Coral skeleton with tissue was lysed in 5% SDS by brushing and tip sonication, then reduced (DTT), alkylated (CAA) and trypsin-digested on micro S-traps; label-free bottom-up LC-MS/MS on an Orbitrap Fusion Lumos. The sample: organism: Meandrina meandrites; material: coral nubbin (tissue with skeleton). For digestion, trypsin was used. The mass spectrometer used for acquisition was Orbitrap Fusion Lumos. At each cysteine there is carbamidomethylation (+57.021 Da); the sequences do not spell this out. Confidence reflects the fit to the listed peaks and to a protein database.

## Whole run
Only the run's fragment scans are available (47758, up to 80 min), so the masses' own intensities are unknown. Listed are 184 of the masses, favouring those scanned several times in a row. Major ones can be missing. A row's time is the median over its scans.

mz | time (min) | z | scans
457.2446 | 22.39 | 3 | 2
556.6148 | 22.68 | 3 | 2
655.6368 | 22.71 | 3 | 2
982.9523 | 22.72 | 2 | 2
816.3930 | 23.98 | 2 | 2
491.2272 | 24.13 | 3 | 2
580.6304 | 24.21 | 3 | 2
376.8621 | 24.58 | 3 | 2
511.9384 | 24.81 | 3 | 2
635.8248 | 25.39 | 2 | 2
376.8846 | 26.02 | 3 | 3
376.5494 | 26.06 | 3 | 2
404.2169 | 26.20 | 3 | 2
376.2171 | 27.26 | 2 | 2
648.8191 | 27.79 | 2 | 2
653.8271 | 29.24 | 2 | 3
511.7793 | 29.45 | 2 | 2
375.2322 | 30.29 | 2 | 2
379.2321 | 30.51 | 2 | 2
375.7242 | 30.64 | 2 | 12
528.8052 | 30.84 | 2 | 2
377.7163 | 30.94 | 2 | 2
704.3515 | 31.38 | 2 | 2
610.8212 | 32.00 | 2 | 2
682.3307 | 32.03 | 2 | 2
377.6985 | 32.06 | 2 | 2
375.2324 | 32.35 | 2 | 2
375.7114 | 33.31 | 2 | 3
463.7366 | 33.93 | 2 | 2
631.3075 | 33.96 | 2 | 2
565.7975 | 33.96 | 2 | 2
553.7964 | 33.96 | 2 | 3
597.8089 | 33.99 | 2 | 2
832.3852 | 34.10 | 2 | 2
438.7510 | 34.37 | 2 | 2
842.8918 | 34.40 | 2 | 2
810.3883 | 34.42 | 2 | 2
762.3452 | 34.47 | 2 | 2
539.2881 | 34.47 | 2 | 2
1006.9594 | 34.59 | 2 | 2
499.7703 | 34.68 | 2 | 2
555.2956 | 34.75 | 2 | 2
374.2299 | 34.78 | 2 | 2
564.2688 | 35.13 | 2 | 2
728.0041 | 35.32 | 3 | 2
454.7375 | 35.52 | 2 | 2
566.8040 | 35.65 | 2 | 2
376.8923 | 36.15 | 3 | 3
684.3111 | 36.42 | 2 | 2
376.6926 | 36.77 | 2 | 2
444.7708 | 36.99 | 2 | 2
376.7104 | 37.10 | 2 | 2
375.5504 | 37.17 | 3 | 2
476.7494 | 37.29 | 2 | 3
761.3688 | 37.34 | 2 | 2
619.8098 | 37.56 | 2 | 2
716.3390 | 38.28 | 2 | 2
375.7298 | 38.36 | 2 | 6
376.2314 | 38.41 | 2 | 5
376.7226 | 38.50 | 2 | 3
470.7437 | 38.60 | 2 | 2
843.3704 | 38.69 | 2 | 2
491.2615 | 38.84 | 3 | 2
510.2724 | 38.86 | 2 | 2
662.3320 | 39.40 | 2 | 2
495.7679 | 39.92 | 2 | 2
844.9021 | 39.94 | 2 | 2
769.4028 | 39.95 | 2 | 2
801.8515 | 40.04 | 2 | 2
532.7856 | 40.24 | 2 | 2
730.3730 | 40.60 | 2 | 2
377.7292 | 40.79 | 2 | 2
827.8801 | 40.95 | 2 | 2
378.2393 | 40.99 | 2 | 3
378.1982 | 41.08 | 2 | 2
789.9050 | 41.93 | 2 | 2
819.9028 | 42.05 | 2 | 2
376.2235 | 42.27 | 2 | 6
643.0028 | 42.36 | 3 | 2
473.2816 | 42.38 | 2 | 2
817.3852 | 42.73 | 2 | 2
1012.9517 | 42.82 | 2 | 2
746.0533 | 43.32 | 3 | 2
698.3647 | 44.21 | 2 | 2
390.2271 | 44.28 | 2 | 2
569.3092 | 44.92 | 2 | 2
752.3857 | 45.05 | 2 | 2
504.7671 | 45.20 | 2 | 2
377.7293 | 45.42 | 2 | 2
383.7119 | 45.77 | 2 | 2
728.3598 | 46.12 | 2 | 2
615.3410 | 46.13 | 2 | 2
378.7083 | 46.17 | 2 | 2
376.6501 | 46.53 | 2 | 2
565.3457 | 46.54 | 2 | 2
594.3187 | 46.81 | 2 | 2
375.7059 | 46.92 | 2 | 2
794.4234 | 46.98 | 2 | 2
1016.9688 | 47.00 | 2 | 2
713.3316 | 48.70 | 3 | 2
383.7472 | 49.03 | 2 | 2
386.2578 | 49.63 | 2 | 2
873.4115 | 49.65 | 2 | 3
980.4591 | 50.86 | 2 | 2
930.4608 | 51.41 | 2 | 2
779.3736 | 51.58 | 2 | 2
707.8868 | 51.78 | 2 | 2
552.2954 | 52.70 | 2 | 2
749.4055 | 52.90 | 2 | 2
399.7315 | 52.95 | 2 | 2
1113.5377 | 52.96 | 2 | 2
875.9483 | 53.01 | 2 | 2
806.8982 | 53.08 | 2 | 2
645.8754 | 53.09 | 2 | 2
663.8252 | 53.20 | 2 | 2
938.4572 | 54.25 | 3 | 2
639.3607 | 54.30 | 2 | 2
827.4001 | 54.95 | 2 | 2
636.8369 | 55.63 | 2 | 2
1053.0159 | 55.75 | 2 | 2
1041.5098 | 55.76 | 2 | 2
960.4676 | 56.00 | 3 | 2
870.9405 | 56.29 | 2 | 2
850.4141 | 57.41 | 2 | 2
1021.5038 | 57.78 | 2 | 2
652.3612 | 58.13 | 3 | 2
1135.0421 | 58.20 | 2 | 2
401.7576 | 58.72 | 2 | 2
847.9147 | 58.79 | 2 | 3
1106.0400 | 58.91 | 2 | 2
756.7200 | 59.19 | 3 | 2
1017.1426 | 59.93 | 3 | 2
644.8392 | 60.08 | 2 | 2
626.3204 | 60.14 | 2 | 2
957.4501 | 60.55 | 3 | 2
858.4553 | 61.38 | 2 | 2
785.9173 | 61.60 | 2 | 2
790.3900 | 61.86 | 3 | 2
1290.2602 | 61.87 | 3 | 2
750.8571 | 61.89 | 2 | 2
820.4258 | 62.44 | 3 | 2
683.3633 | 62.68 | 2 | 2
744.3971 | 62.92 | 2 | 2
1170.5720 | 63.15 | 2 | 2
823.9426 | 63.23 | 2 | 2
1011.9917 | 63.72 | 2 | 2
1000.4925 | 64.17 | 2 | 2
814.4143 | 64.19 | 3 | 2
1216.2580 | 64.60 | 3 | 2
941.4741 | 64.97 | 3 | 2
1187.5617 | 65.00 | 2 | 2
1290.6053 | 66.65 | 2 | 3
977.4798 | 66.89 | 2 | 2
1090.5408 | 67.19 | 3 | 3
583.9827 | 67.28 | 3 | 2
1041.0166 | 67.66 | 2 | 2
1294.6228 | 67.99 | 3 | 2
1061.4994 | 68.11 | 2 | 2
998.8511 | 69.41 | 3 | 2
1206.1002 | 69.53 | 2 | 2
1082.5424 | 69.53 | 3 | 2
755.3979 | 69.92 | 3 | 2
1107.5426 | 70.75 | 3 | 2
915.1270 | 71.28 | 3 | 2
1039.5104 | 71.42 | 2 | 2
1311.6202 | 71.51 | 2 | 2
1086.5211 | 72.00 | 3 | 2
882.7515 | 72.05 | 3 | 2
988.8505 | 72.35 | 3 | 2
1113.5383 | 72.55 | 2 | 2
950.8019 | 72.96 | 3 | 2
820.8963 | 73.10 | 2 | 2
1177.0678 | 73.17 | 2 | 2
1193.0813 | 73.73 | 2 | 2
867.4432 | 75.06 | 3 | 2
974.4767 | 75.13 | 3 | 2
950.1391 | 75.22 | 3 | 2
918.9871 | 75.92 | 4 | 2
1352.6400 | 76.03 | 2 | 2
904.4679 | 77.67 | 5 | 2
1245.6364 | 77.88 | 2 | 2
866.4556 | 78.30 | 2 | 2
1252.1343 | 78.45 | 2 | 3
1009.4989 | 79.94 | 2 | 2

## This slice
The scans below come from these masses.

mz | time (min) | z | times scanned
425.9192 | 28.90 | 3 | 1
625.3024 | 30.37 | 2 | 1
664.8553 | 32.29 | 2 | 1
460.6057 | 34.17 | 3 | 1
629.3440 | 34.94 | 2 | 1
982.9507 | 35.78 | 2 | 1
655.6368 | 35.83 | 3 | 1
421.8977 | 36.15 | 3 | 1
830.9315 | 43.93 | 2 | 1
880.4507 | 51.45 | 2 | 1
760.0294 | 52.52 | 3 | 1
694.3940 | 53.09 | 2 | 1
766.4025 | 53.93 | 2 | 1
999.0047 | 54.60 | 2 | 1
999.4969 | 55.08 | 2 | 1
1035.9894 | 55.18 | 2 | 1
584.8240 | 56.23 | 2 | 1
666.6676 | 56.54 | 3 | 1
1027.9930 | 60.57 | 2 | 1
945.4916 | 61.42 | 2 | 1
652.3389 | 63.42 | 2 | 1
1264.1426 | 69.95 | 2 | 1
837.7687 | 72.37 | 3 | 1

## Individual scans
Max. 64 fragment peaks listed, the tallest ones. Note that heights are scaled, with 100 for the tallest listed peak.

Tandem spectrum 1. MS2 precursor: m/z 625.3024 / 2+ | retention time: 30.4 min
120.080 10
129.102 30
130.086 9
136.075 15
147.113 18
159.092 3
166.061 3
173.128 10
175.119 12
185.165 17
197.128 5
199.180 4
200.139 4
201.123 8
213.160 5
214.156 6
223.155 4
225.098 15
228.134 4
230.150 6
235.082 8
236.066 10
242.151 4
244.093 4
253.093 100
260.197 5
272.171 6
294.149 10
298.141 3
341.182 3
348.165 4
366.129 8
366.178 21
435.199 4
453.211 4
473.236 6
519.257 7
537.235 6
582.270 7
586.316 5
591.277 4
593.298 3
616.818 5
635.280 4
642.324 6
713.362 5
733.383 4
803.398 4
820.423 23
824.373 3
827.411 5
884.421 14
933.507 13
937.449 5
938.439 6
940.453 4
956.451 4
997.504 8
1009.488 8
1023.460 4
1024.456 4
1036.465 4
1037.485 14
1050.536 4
Peak assignments:
- 120.080: imm(F)
- 129.102: y1-H2O
- 130.086: y1-NH3
- 147.113: y1
- 173.128: internal IS-CO
- 200.139: internal IN-CO
- 201.123: internal IS
- 225.098: a2
- 228.134: internal IN
- 230.150: y2-CH4SO
- 235.082: b2-H2O
- 244.093: internal NE
- 253.093: b2
- 294.149: y2
- 348.165: b3-H2O
- 366.178: b3
- 435.199: b4-H2O
- 453.211: b4
- 473.236: y4-CH4SO
- 537.235: y4
- 582.270: b5-H2O
- 593.298: parent-CH4SO(2+)
- 713.362: b6
- 820.423: y7-CH4SO
- 827.411: b7
- 884.421: y7
- 933.507: y8-CH4SO
- 938.439: b8-H2O
- 956.451: b8
- 997.504: y8
Proposed sequence: DHISFINEM[Oxidation]K (90%)

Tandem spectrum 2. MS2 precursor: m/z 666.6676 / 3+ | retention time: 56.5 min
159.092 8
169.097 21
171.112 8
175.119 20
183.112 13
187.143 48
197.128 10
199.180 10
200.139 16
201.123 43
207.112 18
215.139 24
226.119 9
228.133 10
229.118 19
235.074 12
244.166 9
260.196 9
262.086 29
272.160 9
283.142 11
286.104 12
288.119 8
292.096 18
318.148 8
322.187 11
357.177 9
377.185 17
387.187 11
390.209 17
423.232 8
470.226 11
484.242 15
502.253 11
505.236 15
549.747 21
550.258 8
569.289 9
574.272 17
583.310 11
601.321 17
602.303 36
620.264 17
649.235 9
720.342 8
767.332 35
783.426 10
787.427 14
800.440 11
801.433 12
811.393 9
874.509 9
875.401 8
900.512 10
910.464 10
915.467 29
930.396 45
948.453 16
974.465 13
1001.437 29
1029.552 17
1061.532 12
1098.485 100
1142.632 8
Peak assignments:
- 169.097: internal PA
- 171.112: internal AV
- 175.119: y1
- 183.112: internal VT-H2O
- 187.143: a2
- 197.128: b2-H2O
- 201.123: internal VT
- 215.139: b2
- 288.119: internal TDA
- 387.187: internal TDAV
- 390.209: y3
- 484.242: b5-H2O
- 502.253: b5
- 505.236: y4
- 549.747: y9(2+)
- 583.310: b6-H2O
- 601.321: b6
- 620.264: y5
- 767.332: y6
- 783.426: b8-H2O
- 801.433: b8
- 900.512: b9
- 930.396: y7
- 1001.437: y8
- 1098.485: y9
Proposed sequence: TITDAVVTVPAYFN[Deamidated]DSQR (99%)

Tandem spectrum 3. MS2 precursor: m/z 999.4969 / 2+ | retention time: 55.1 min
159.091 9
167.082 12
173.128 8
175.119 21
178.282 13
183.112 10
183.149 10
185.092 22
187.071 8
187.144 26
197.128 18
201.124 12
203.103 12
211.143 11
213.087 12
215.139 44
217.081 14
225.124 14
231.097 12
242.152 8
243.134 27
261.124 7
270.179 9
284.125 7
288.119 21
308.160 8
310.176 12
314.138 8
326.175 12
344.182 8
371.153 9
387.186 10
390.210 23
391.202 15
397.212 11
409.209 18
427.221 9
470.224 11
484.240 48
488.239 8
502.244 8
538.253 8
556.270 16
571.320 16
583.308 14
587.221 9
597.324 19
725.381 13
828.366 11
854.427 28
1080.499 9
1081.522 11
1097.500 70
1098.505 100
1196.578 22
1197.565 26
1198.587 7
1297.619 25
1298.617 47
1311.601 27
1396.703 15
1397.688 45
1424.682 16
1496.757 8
Same neutral mass as scan 2, at another charge. The peaks in common include scan 2's b2, b5, y1, y3 and y9.
Peak assignments:
- 175.119: y1
- 187.144: a2
- 197.128: b2-H2O
- 215.139: b2
- 288.119: internal TDA
- 390.210: y3
- 484.240: b5-H2O
- 502.244: b5
- 583.308: b6-H2O
- 1080.499: y9-H2O
- 1098.505: y9
- 1197.565: y10
- 1298.617: y11
- 1397.688: y12
- 1496.757: y13
Proposed sequence: TITDAVVTVPAYFN[Deamidated]DSQR (60%); alternatively TITDAVVTVPAYFNDSQ[Deamidated]R (10%)
Too few site-determining ions to place the modification firmly.

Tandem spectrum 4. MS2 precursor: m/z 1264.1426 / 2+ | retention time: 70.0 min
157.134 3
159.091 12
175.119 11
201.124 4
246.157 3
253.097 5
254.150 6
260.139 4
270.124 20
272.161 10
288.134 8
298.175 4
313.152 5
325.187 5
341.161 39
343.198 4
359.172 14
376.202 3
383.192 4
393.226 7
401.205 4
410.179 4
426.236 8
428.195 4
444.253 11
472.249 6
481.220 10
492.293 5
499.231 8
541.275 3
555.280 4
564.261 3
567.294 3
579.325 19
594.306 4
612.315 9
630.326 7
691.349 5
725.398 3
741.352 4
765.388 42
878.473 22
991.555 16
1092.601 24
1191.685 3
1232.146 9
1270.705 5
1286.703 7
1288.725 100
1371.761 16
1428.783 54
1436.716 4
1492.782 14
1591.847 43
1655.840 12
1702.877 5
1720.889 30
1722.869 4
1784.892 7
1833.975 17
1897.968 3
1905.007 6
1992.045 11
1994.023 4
Peak assignments:
- 159.091: imm(W)
- 175.119: y1
- 201.124: internal IS
- 246.157: y2
- 254.150: internal AIS-H2O
- 260.139: a2
- 270.124: b2-H2O
- 272.161: internal AIS
- 288.134: b2
- 298.175: internal PVT
- 341.161: b3-H2O
- 343.198: internal AISA
- 359.172: b3
- 376.202: y3-NH3
- 393.226: y3
- 401.205: internal SALE
- 472.249: b4
- 492.293: y4
- 541.275: b5-H2O
- 579.325: y5
- 612.315: b6-H2O
- 630.326: b6
- 725.398: b7-H2O
- 765.388: y7
- 878.473: y8
- 991.555: y9
- 1092.601: y10
- 1191.685: y11
- 1232.146: parent-CH4SO(2+)
- 1270.705: y12-H2O
- 1288.725: y12
- 1371.761: y13-CH4SO
- 1428.783: y14-CH4SO
- 1492.782: y14
- 1591.847: y15-CH4SO
- 1655.840: y15
- 1720.889: y16-CH4SO
- 1784.892: y16
- 1833.975: y17-CH4SO
- 1897.968: y17
- 1905.007: y18-CH4SO
- 1992.045: y19-CH4SO
Proposed sequence: WTAISALEYGM[Oxidation]PVTLIGESVFAR (90%)

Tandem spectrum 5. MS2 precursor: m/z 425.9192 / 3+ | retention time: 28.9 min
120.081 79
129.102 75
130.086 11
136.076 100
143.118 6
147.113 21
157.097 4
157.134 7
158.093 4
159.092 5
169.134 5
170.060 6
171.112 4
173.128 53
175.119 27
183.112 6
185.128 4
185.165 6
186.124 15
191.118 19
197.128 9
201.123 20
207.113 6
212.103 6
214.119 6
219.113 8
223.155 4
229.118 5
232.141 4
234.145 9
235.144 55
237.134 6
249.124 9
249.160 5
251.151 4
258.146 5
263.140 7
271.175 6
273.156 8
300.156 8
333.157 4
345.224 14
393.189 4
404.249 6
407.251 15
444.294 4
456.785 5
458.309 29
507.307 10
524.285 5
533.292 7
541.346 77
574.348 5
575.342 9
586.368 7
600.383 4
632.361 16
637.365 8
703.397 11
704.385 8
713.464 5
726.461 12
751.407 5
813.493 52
Peak assignments:
- 136.076: imm(Y)
- 143.118: internal LG-CO
- 158.093: y1-NH3
- 169.134: internal PV-CO
- 171.112: internal LG
- 173.128: internal VT-CO
- 175.119: y1
- 183.112: internal VT-H2O
- 186.124: internal GK
- 197.128: internal PV
- 201.123: internal VT
- 232.141: y2
- 235.144: a2
- 263.140: b2
- 271.175: y5(2+)
- 273.156: internal SGK
- 345.224: y3
- 407.251: y8(2+)
- 444.294: y4
- 456.785: y9(2+)
- 507.307: y10(2+)
- 541.346: y5
- 726.461: y7
- 813.493: y8
Proposed sequence: YVTVSGKPVLGR (99%)

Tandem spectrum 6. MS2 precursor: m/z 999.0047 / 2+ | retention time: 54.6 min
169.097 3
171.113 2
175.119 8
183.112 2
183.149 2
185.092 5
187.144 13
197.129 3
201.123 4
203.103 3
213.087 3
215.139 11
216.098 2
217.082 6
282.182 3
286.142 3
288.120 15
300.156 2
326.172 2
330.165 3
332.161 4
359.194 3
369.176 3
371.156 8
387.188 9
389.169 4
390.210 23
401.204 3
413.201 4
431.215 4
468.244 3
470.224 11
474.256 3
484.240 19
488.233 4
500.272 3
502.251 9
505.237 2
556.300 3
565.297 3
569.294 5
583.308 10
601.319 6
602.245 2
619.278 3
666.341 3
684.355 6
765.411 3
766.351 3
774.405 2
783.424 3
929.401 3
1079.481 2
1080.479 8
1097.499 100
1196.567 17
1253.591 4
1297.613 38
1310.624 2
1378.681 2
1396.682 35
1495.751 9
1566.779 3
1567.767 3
Against scan 2, the neutral mass is about 0.99 Da lighter. Shared peaks include scan 2's b2, b5, b6, y1, y3 and y4. Moved by the same mass: scan 2's y5 to 619.278, y6 to 766.351, y7 to 929.401, y9 to 1097.499.
Peak assignments:
- 169.097: internal PA
- 171.113: internal AV
- 175.119: y1
- 183.112: internal VT-H2O
- 187.144: a2
- 197.129: b2-H2O
- 201.123: internal VT
- 215.139: b2
- 216.098: internal SQ
- 217.082: internal TD
- 288.120: internal TDA
- 330.165: internal ITD
- 332.161: internal PAY
- 387.188: internal TDAV
- 390.210: y3
- 401.204: internal ITDA
- 413.201: b4-H2O
- 431.215: b4
- 474.256: a5
- 484.240: b5-H2O
- 502.251: b5
- 505.237: y4
- 583.308: b6-H2O
- 601.319: b6
- 602.245: y5-NH3
- 619.278: y5
- 766.351: y6
- 783.424: b8-H2O
- 929.401: y7
- 1079.481: y9-H2O
- 1080.479: y9-NH3
- 1097.499: y9
- 1196.567: y10
- 1297.613: y11
- 1378.681: y12-H2O
- 1396.682: y12
- 1495.751: y13
- 1566.779: y14
Proposed sequence: TITDAVVTVPAYFNDSQR (98%)

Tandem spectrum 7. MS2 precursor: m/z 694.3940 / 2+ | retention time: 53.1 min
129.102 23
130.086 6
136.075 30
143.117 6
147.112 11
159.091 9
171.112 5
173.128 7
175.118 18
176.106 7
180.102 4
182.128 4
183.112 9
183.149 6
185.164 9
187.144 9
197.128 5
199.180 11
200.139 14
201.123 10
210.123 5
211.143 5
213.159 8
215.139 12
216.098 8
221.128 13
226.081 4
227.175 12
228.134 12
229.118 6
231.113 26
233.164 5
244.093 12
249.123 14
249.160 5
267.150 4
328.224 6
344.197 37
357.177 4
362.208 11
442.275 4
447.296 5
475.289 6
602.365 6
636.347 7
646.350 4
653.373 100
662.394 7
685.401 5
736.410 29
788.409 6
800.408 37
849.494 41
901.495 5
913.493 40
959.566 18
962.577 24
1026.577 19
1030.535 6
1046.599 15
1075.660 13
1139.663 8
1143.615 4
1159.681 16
Peak assignments:
- 175.118: y1
- 183.149: internal PI-CO
- 187.144: internal TL-CO
- 197.128: internal TL-H2O
- 199.180: internal LL-CO
- 211.143: internal PI
- 215.139: internal TL
- 221.128: a2
- 227.175: internal LL
- 231.113: b2-H2O
- 249.123: b2
- 328.224: internal TLL
- 344.197: b3-H2O
- 362.208: b3
- 442.275: y4
- 447.296: a4
- 475.289: b4
- 636.347: y6-NH3
- 653.373: y6
- 662.394: parent-CH4SO(2+)
- 736.410: y7-CH4SO
- 800.408: y7
- 849.494: y8-CH4SO
- 913.493: y8
- 962.577: y9-CH4SO
- 1026.577: y9
- 1075.660: y10-CH4SO
- 1139.663: y10
Proposed sequence: FTLLIM[Oxidation]PNGPIR (99%)

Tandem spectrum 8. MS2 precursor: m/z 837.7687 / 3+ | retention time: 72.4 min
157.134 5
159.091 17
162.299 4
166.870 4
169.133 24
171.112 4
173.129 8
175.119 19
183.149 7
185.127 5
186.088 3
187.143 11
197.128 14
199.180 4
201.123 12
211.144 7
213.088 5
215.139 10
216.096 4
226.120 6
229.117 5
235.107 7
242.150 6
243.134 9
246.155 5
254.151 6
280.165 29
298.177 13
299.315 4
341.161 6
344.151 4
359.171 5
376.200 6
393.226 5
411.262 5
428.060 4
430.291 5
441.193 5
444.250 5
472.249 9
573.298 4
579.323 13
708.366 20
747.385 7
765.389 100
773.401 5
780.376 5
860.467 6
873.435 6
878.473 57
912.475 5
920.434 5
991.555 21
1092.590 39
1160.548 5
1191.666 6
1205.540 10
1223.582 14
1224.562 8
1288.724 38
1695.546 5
Compared with scan 4, this peptide measures about 15.99 Da lighter. Recurring here: scan 4's y3, y5, y7, y8, y9, y10, y11 and y12.
Peak assignments:
- 157.134: internal AI-CO
- 159.091: imm(W)
- 169.133: internal PV-CO
- 171.112: internal IG
- 173.129: internal IS-CO
- 175.119: y1
- 185.127: internal AI
- 187.143: internal TL-CO
- 197.128: internal PV
- 201.123: internal IS
- 215.139: internal TL
- 243.134: internal LE
- 246.155: y2
- 280.165: internal PVT-H2O
- 298.177: internal PVT
- 341.161: b3-H2O
- 359.171: b3
- 376.200: y3-NH3
- 393.226: y3
- 411.262: internal PVTL
- 472.249: b4
- 579.323: y5
- 708.366: y6
- 747.385: y7-H2O
- 765.389: y7
- 860.467: y8-H2O
- 878.473: y8
- 991.555: y9
- 1092.590: y10
- 1191.666: y11
- 1223.582: b11
- 1288.724: y12
Proposed sequence: WTAISALEYGMPVTLIGESVFAR (99%)

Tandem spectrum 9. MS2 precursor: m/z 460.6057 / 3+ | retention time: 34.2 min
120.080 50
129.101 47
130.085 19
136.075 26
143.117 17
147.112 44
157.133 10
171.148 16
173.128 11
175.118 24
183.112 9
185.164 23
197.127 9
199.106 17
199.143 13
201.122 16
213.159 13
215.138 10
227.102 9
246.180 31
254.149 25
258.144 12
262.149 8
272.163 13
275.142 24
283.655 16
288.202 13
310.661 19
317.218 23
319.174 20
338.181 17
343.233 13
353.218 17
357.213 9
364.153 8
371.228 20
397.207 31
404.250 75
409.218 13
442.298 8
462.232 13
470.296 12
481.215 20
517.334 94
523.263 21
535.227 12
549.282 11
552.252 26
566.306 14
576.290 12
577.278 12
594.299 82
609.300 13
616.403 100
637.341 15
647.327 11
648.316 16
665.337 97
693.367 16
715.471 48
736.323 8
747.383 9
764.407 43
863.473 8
Peak assignments:
- 129.101: y1-H2O
- 130.085: y1-NH3
- 147.112: y1
- 171.148: internal VV-CO
- 173.128: a2
- 183.112: b2-H2O
- 185.164: internal VL-CO
- 199.143: internal VV
- 201.122: b2
- 213.159: internal VL
- 246.180: y2
- 254.149: internal LSA-H2O
- 258.144: internal SAV
- 272.163: internal LSA
- 317.218: y3
- 338.181: b3
- 371.228: internal VLSA
- 404.250: y4
- 409.218: b4
- 517.334: y5
- 523.263: b5
- 566.306: a6
- 576.290: b6-H2O
- 577.278: b6-NH3
- 594.299: b6
- 616.403: y6
- 637.341: a7
- 647.327: b7-H2O
- 648.316: b7-NH3
- 665.337: b7
- 715.471: y7
- 747.383: b8-NH3
- 764.407: b8
- 863.473: b9
Proposed sequence: LSHANAAVVLSAVK (99%)

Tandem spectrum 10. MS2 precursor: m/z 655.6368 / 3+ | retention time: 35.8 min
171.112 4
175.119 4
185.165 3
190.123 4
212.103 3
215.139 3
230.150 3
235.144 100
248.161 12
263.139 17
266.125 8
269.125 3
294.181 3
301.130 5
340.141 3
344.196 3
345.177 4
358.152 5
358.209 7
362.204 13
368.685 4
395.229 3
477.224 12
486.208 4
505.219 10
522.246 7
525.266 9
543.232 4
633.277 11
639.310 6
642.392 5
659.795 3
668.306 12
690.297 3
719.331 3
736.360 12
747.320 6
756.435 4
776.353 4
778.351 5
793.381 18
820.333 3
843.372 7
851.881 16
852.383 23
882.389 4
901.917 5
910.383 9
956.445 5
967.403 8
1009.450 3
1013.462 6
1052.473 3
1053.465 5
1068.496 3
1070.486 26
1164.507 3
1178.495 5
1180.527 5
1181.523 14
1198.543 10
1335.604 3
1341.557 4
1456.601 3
Peak assignments:
- 212.103: internal PN
- 230.150: y2-H2O
- 235.144: a2
- 248.161: y2
- 263.139: b2
- 266.125: internal HQ
- 269.125: internal GPN
- 301.130: internal YH
- 344.196: y3-H2O
- 345.177: y3-NH3
- 358.152: internal GYH
- 362.204: y3
- 368.685: y6(2+)
- 486.208: internal GYHQ
- 505.219: internal FGYH
- 525.266: y4
- 639.310: y5
- 659.795: y12-NH3(2+)
- 668.306: y12(2+)
- 719.331: y6-NH3
- 736.360: y6
- 776.353: y7-NH3
- 778.351: y14(2+)
- 793.381: y7
- 843.372: y15-NH3(2+)
- 851.881: y15(2+)
- 852.383: y15(2+) iso1
- 956.445: y8
- 1009.450: b9
- 1013.462: y9
- 1052.473: y10-H2O
- 1053.465: y10-NH3
- 1070.486: y10
- 1180.527: y11-H2O
- 1181.523: y11-NH3
- 1198.543: y11
- 1335.604: y12
Proposed sequence: YVFGYHQGGYGPNYNTK (99%)

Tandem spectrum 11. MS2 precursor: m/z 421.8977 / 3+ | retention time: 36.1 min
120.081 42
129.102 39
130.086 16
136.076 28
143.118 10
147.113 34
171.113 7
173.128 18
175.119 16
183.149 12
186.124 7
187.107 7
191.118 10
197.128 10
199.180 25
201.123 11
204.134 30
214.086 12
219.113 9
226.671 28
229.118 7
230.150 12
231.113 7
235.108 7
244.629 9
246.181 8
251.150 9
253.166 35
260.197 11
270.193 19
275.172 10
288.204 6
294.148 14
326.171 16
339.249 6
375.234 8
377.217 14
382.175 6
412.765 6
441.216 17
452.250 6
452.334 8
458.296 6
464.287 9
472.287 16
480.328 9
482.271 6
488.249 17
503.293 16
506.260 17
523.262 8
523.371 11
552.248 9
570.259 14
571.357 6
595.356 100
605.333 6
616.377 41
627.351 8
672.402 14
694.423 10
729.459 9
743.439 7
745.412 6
Peak assignments:
- 120.081: imm(F)
- 129.102: y1-H2O
- 130.086: y1-NH3
- 147.113: y1
- 175.119: b3-H2O(2+)
- 230.150: y2-CH4SO
- 253.166: b2-NH3
- 270.193: b2
- 294.148: y2
- 326.171: internal PID
- 339.249: a3
- 377.217: y3-CH4SO
- 441.216: y3
- 452.334: a4
- 480.328: b4
- 482.271: internal RPID
- 506.260: y4-CH4SO
- 552.248: y4-H2O
- 570.259: y4
- 595.356: b5
- 605.333: y5-CH4SO
- 694.423: b6
Proposed sequence: LRPIDVEFM[Oxidation]K (99%)

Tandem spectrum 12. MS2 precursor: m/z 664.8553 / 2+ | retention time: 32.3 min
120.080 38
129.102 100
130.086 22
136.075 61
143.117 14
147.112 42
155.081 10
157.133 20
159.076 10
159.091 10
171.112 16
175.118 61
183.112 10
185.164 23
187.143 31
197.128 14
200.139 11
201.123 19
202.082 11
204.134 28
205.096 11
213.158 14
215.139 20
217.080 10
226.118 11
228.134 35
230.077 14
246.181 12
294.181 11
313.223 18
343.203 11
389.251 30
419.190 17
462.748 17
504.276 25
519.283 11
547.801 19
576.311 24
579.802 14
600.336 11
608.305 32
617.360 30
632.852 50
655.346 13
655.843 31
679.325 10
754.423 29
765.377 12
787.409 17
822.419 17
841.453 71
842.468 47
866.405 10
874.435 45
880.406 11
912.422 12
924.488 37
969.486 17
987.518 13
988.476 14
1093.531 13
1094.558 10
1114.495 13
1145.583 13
Peak assignments:
- 143.117: a2
- 171.112: b2
- 175.118: y1
- 200.139: a3
- 228.134: b3
- 389.251: y3
- 504.276: y4
- 547.801: y10-CH4SO(2+)
- 576.311: y11-CH4SO(2+)
- 579.802: y10(2+)
- 600.336: y5-NH3
- 608.305: y11(2+)
- 617.360: y5
- 632.852: parent-CH4SO(2+)
- 655.843: parent-H2O(2+)
- 754.423: y6
- 841.453: y7
- 924.488: y8-CH4SO
- 988.476: y8
Proposed sequence: LGGLM[Oxidation]SHIDTIR (99%)

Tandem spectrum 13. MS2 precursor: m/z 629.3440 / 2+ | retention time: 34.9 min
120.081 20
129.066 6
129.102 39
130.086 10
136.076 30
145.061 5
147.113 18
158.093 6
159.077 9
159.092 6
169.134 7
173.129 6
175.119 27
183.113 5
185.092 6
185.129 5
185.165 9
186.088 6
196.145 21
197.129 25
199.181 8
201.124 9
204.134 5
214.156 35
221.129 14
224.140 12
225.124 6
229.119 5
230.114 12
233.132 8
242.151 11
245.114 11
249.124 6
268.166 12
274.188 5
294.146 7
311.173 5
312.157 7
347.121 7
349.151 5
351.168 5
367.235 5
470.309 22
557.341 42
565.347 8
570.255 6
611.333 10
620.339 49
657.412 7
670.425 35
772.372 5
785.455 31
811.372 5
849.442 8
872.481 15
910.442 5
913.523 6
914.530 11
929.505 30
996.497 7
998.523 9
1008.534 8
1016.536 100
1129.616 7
Peak assignments:
- 145.061: internal SG
- 158.093: y1-NH3
- 169.134: internal PV-CO
- 173.129: internal LS-CO
- 175.119: y1
- 183.113: internal LS-H2O
- 185.092: internal SP
- 197.129: internal PV
- 201.124: internal LS
- 214.156: a2
- 224.140: b2-H2O
- 225.124: b2-NH3
- 229.119: internal N[Deamidated]I
- 242.151: b2
- 274.188: y2
- 311.173: b3-H2O
- 312.157: b3-NH3
- 347.121: internal SGSN[Deamidated]
- 470.309: y4
- 557.341: y5
- 570.255: b6-H2O
- 620.339: parent-H2O(2+)
- 670.425: y6
- 785.455: y7
- 872.481: y8
- 929.505: y9
- 998.523: y10-H2O
- 1016.536: y10
- 1129.616: y11
Proposed sequence: QLSGSN[Deamidated]ISPVVR (99%)

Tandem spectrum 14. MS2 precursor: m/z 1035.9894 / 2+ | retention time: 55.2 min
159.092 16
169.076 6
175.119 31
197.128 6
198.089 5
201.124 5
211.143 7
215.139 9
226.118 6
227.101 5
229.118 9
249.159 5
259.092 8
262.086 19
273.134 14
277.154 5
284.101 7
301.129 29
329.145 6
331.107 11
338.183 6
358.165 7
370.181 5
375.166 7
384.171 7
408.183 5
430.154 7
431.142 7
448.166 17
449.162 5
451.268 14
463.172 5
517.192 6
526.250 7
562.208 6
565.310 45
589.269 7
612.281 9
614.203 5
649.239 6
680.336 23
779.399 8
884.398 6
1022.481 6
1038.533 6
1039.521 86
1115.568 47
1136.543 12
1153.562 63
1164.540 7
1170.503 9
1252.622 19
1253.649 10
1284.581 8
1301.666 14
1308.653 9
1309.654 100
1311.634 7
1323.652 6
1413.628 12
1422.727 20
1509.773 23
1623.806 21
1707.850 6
Peak assignments:
- 159.092: imm(W)
- 175.119: y1
- 201.124: internal SI
- 249.159: internal LY-CO
- 262.086: internal M[Oxidation]N
- 273.134: a2
- 277.154: internal LY
- 284.101: b2-NH3
- 301.129: b2
- 329.145: internal VN[Deamidated]N
- 338.183: y2
- 375.166: internal NPY
- 430.154: b3-H2O
- 431.142: b3-NH3
- 448.166: b3
- 451.268: y3
- 562.208: b4
- 565.310: y4
- 649.239: b5
- 680.336: y5
- 779.399: y6
- 1022.481: y8-NH3
- 1039.521: y8
- 1136.543: y9-NH3
- 1153.562: y9
- 1252.622: y10
- 1309.654: y11
- 1422.727: y12
- 1509.773: y13
- 1623.806: y14
Proposed sequence: NWM[Oxidation]NSIGVNPYVN[Deamidated]NLYR (90%); alternatively NWM[Oxidation]NSIGVNPYVNN[Deamidated]LYR (10%)
Too few site-determining ions to place the modification firmly.

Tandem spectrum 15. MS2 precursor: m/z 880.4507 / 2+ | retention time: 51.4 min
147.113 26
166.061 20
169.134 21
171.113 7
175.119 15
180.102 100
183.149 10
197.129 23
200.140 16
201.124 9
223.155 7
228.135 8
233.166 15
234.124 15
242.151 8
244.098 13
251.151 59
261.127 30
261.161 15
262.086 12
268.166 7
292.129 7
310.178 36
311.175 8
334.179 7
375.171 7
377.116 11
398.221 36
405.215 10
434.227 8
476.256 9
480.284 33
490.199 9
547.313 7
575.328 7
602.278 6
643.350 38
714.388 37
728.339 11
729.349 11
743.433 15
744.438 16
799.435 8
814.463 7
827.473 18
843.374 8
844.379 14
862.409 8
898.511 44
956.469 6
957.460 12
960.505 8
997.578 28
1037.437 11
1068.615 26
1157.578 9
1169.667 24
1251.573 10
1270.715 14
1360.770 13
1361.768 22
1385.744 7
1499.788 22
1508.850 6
Peak assignments:
- 147.113: y1
- 197.129: b2-CH4SO
- 242.151: internal AVA
- 261.127: b2
- 292.129: internal AYG
- 310.178: y2
- 311.175: b3-CH4SO
- 334.179: internal YGI
- 375.171: b3
- 377.116: internal M[Oxidation]ND
- 405.215: internal LAYG
- 480.284: y4
- 490.199: b4
- 643.350: y5
- 714.388: y6
- 827.473: y7
- 862.409: b8
- 898.511: y8
- 997.578: y9
- 1068.615: y10
- 1169.667: y11
- 1270.715: y12
- 1385.744: y13
- 1499.788: y14
Proposed sequence: LM[Oxidation]NDTTAVALAYGIYK (99%)

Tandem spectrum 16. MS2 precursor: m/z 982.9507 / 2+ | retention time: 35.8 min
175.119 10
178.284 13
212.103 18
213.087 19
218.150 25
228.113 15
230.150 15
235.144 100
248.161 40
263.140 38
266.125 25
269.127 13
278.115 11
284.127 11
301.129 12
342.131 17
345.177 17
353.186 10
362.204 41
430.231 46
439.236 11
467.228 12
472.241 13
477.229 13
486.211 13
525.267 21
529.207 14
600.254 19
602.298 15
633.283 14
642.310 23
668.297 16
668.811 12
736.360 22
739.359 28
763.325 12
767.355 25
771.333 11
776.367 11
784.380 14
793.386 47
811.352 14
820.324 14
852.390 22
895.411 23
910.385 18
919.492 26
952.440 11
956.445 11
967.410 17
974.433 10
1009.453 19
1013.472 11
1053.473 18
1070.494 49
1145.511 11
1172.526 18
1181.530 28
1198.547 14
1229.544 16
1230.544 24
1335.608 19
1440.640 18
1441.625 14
The same neutral mass as scan 10, in a different charge state and at about the same time. Recurring here: that scan's y4, y6, y7, y8, y9, y10, y11 and y12.
Peak assignments:
- 212.103: internal PN
- 230.150: y2-H2O
- 235.144: a2
- 248.161: y2
- 263.140: b2
- 266.125: internal HQ
- 269.127: internal GPN
- 278.115: internal NY
- 301.129: internal YH
- 345.177: y3-NH3
- 362.204: y3
- 439.236: a4
- 467.228: b4
- 486.211: internal GYHQ
- 525.267: y4
- 736.360: y6
- 739.359: a6
- 767.355: b6
- 776.367: y7-NH3
- 793.386: y7
- 895.411: b7
- 952.440: b8
- 956.445: y8
- 974.433: parent-NH3(2+)
- 1009.453: b9
- 1013.472: y9
- 1053.473: y10-NH3
- 1070.494: y10
- 1172.526: b10
- 1181.530: y11-NH3
- 1198.547: y11
- 1229.544: b11
- 1230.544: b11 iso1
- 1335.608: y12
- 1440.640: b13
Proposed sequence: YVFGYHQGGYGPNYNTK (99%)

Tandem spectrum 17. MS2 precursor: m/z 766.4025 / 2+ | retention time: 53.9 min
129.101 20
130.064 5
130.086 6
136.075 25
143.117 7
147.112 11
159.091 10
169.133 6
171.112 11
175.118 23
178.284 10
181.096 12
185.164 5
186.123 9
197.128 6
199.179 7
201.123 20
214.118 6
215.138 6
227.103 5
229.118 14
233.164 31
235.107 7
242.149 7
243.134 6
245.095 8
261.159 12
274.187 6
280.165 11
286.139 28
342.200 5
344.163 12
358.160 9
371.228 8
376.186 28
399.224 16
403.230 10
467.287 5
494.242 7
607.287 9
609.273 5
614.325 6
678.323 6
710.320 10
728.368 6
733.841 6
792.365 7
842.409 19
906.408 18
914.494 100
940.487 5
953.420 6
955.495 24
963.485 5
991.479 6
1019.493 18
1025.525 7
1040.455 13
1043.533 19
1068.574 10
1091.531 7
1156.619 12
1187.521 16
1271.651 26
Peak assignments:
- 175.118: y1
- 233.164: a2
- 261.159: b2
- 274.187: y2
- 342.200: internal IDL
- 358.160: internal DLE
- 376.186: b3
- 403.230: y3
- 914.494: y8
- 1025.525: y9-H2O
- 1043.533: y9
- 1156.619: y10
- 1271.651: y11
Proposed sequence: FIDLEPTVVDEVR (99%)

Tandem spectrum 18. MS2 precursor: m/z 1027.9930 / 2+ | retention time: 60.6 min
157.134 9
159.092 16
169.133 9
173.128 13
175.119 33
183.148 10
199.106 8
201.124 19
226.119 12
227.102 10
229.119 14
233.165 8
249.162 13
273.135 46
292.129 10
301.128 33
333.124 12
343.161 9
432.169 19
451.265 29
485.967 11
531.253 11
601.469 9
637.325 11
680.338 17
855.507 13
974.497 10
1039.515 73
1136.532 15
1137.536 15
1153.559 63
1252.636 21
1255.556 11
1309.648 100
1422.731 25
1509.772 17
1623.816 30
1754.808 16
Against scan 14, the neutral mass is about 15.99 Da lighter. Recurring here: scan 14's y5, y8, y9, y10, y11, y12, y13 and y14. Moved by the same mass: scan 14's b3 to 432.169.
Peak assignments:
- 159.092: imm(W)
- 173.128: internal SI-CO
- 175.119: y1
- 201.124: internal SI
- 229.119: internal N[Deamidated]L
- 273.135: a2
- 301.128: b2
- 333.124: internal MNS
- 343.161: internal NN[Deamidated]L
- 432.169: b3
- 451.265: y3
- 680.338: y5
- 1039.515: y8
- 1136.532: y9-NH3
- 1137.536: y9-NH3 iso1
- 1153.559: y9
- 1252.636: y10
- 1309.648: y11
- 1422.731: y12
- 1509.772: y13
- 1623.816: y14
Proposed sequence: NWMNSIGVNPYVNN[Deamidated]LYR (85%); alternatively NWMNSIGVNPYVN[Deamidated]NLYR (15%)
Too few site-determining ions to place the modification firmly.

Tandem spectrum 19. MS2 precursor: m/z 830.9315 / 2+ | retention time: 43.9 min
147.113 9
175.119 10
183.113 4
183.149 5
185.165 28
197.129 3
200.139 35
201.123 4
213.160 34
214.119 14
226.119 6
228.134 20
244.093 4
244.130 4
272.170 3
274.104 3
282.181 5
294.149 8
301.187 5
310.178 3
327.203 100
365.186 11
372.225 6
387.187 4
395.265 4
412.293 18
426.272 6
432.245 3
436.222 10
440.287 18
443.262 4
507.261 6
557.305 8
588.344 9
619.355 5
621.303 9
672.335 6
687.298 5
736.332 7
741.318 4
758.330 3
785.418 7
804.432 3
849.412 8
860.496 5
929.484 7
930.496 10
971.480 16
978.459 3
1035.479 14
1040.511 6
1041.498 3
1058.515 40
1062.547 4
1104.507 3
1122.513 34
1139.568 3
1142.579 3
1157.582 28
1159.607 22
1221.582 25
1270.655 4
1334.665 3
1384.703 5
Peak assignments:
- 147.113: y1
- 185.165: a2
- 200.139: internal NI-CO
- 213.160: b2
- 214.119: internal VN
- 226.119: internal VSG-H2O
- 228.134: internal NI
- 244.130: internal VSG
- 274.104: internal SGE
- 294.149: y2
- 301.187: y3-CH4SO
- 310.178: b3-NH3
- 327.203: b3
- 365.186: y3
- 372.225: y4-CH4SO
- 387.187: internal SGEL
- 412.293: a4
- 426.272: internal VNIV
- 436.222: y4
- 440.287: b4
- 443.262: y5-CH4SO
- 507.261: y5
- 557.305: y6-CH4SO
- 621.303: y6
- 672.335: y7-CH4SO
- 736.332: y7
- 785.418: y8-CH4SO
- 849.412: y8
- 971.480: y10-CH4SO
- 978.459: y9
- 1035.479: y10
- 1058.515: y11-CH4SO
- 1104.507: y11-H2O
- 1122.513: y11
- 1157.582: y12-CH4SO
- 1221.582: y12
- 1334.665: y13
- 1384.703: y14-CH4SO
Proposed sequence: IVNIVSGELN[Deamidated]NAAAM[Oxidation]K (95%)

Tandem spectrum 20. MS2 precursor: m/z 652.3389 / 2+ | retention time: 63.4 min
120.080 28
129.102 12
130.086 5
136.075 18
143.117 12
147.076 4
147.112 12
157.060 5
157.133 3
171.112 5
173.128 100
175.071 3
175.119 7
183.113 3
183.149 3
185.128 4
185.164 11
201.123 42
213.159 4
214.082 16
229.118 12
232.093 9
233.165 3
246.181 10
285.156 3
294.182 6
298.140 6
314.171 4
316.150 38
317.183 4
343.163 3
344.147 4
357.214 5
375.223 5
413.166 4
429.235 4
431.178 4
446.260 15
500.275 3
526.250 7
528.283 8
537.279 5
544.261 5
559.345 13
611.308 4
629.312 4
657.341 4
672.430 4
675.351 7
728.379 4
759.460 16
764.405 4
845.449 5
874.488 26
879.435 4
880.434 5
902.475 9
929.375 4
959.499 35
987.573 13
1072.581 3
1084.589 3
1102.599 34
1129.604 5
Peak assignments:
- 120.080: imm(F)
- 129.102: y1-H2O
- 130.086: y1-NH3
- 147.076: a2
- 147.112: y1
- 157.060: b2-H2O
- 175.071: b2
- 214.082: b3-H2O
- 232.093: b3
- 285.156: internal GLGG
- 294.182: y2
- 528.283: y4
- 611.308: b8-H2O
- 657.341: y5-H2O
- 675.351: y5
- 845.449: y7
- 902.475: y8
- 959.499: y9
- 1072.581: y10
- 1129.604: y11
Proposed sequence: SSGLGGGLFSFFK (99%)

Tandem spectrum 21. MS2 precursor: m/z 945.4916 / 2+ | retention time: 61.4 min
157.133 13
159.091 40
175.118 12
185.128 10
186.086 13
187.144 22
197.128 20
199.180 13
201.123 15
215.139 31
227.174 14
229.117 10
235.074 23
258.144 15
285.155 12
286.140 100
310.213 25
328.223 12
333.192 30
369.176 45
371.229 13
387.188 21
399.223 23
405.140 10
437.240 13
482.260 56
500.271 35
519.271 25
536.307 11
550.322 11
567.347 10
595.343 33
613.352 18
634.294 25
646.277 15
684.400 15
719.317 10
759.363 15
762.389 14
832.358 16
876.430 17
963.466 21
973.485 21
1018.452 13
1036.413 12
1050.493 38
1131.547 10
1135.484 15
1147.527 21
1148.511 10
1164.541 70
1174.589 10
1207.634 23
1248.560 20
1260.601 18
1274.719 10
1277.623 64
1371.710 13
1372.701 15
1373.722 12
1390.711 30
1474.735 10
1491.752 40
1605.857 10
Peak assignments:
- 159.091: imm(W)
- 187.144: internal LT-CO
- 197.128: internal LT-H2O
- 199.180: internal IL-CO
- 201.123: internal DI-CO
- 215.139: internal LT
- 227.174: internal IL
- 229.117: internal DI
- 258.144: a3
- 286.140: b3
- 310.213: internal ILT-H2O
- 328.223: internal ILT
- 333.192: y2
- 371.229: a4
- 399.223: b4
- 482.260: b5-H2O
- 500.271: b5
- 519.271: y3
- 595.343: b6-H2O
- 613.352: b6
- 634.294: y4
- 762.389: y5
- 876.430: y6
- 963.466: y7
- 1050.493: y8
- 1147.527: y9-NH3
- 1164.541: y9
- 1260.601: y10-NH3
- 1277.623: y10
- 1371.710: b13
- 1372.701: y11-H2O
- 1390.711: y11
- 1474.735: y12-NH3
- 1491.752: y12
Proposed sequence: GDILTLLNSSNKDWWK (99%)

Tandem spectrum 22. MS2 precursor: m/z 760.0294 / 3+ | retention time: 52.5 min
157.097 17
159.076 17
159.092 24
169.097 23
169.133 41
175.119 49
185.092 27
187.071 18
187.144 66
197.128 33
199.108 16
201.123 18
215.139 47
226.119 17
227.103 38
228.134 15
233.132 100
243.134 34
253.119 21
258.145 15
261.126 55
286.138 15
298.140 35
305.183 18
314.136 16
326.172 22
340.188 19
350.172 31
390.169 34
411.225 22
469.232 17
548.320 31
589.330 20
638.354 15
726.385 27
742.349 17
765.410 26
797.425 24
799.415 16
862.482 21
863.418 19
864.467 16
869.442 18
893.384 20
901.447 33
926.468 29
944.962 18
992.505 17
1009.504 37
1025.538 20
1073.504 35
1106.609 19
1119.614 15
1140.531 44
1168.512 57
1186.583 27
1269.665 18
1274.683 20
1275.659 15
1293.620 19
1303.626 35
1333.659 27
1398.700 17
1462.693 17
Peak assignments:
- 197.128: b2-CH4SO
- 201.123: y2-NH3
- 233.132: a2
- 258.145: internal GLS
- 261.126: b2
- 305.183: y3
- 314.136: internal ESP
- 326.172: b3-CH4SO
- 340.188: internal PEL
- 390.169: b3
- 469.232: internal PELE
- 589.330: y6
- 726.385: y7
- 797.425: y8
- 869.442: y16-CH4SO(2+)
- 893.384: b15-H2O(2+)
- 901.447: y16(2+)
- 926.468: y9
- 944.962: y17(2+)
- 1009.504: y10-CH4SO
- 1073.504: y10
- 1186.583: y11
- 1269.665: y12-CH4SO
- 1333.659: y12
- 1398.700: y13-CH4SO
- 1462.693: y13
Proposed sequence: M[Oxidation]LESPELEFIM[Oxidation]EAHNGLSAK (99%)

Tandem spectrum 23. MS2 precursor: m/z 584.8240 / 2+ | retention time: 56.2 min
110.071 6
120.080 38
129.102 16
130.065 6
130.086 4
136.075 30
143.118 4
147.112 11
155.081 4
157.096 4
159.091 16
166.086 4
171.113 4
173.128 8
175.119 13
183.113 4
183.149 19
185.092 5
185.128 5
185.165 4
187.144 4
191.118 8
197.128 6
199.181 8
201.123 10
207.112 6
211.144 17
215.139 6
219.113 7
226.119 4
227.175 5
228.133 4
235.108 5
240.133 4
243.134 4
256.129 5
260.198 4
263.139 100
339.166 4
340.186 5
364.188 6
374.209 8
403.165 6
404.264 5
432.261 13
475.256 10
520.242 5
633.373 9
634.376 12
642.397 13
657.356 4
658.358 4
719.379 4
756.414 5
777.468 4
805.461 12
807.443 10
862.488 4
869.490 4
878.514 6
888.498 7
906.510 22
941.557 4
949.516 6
Peak assignments:
- 120.080: imm(F)
- 136.075: imm(Y)
- 166.086: y1
- 183.149: internal PL-CO
- 197.128: internal VP
- 211.144: internal PL
- 263.139: y2
- 364.188: y3
- 374.209: internal PLY
- 404.264: a4
- 432.261: b4
- 475.256: internal PLYT
- 642.397: b6
- 719.379: y6-H2O
- 777.468: a7
- 805.461: b7
- 878.514: a8
- 888.498: b8-H2O
- 906.510: b8
Proposed sequence: KGFVPLYTPF (99%)

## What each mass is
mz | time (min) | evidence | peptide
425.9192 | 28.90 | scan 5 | YVTVSGKPVLGR
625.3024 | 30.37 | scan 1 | DHISFINEM[Oxidation]K
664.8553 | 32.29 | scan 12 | LGGLM[Oxidation]SHIDTIR
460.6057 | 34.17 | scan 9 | LSHANAAVVLSAVK
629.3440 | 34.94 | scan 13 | QLSGSN[Deamidated]ISPVVR
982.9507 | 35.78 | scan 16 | YVFGYHQGGYGPNYNTK
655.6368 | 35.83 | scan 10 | YVFGYHQGGYGPNYNTK
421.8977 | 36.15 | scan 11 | LRPIDVEFM[Oxidation]K
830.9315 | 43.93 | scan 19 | IVNIVSGELN[Deamidated]NAAAM[Oxidation]K
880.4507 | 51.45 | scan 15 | LM[Oxidation]NDTTAVALAYGIYK
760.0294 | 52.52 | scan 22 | M[Oxidation]LESPELEFIM[Oxidation]EAHNGLSAK
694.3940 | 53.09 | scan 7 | FTLLIM[Oxidation]PNGPIR
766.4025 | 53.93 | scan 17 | FIDLEPTVVDEVR
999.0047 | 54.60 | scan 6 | TITDAVVTVPAYFNDSQR
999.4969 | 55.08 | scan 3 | TITDAVVTVPAYFN[Deamidated]DSQR (uncertain)
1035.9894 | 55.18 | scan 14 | NWM[Oxidation]NSIGVNPYVN[Deamidated]NLYR (site uncertain)
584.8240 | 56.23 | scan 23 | KGFVPLYTPF
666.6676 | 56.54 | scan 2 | TITDAVVTVPAYFN[Deamidated]DSQR
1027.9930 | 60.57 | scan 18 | NWMNSIGVNPYVNN[Deamidated]LYR (site uncertain)
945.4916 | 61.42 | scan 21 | GDILTLLNSSNKDWWK
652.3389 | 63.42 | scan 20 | SSGLGGGLFSFFK
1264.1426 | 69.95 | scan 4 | WTAISALEYGM[Oxidation]PVTLIGESVFAR
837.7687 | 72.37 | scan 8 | WTAISALEYGMPVTLIGESVFAR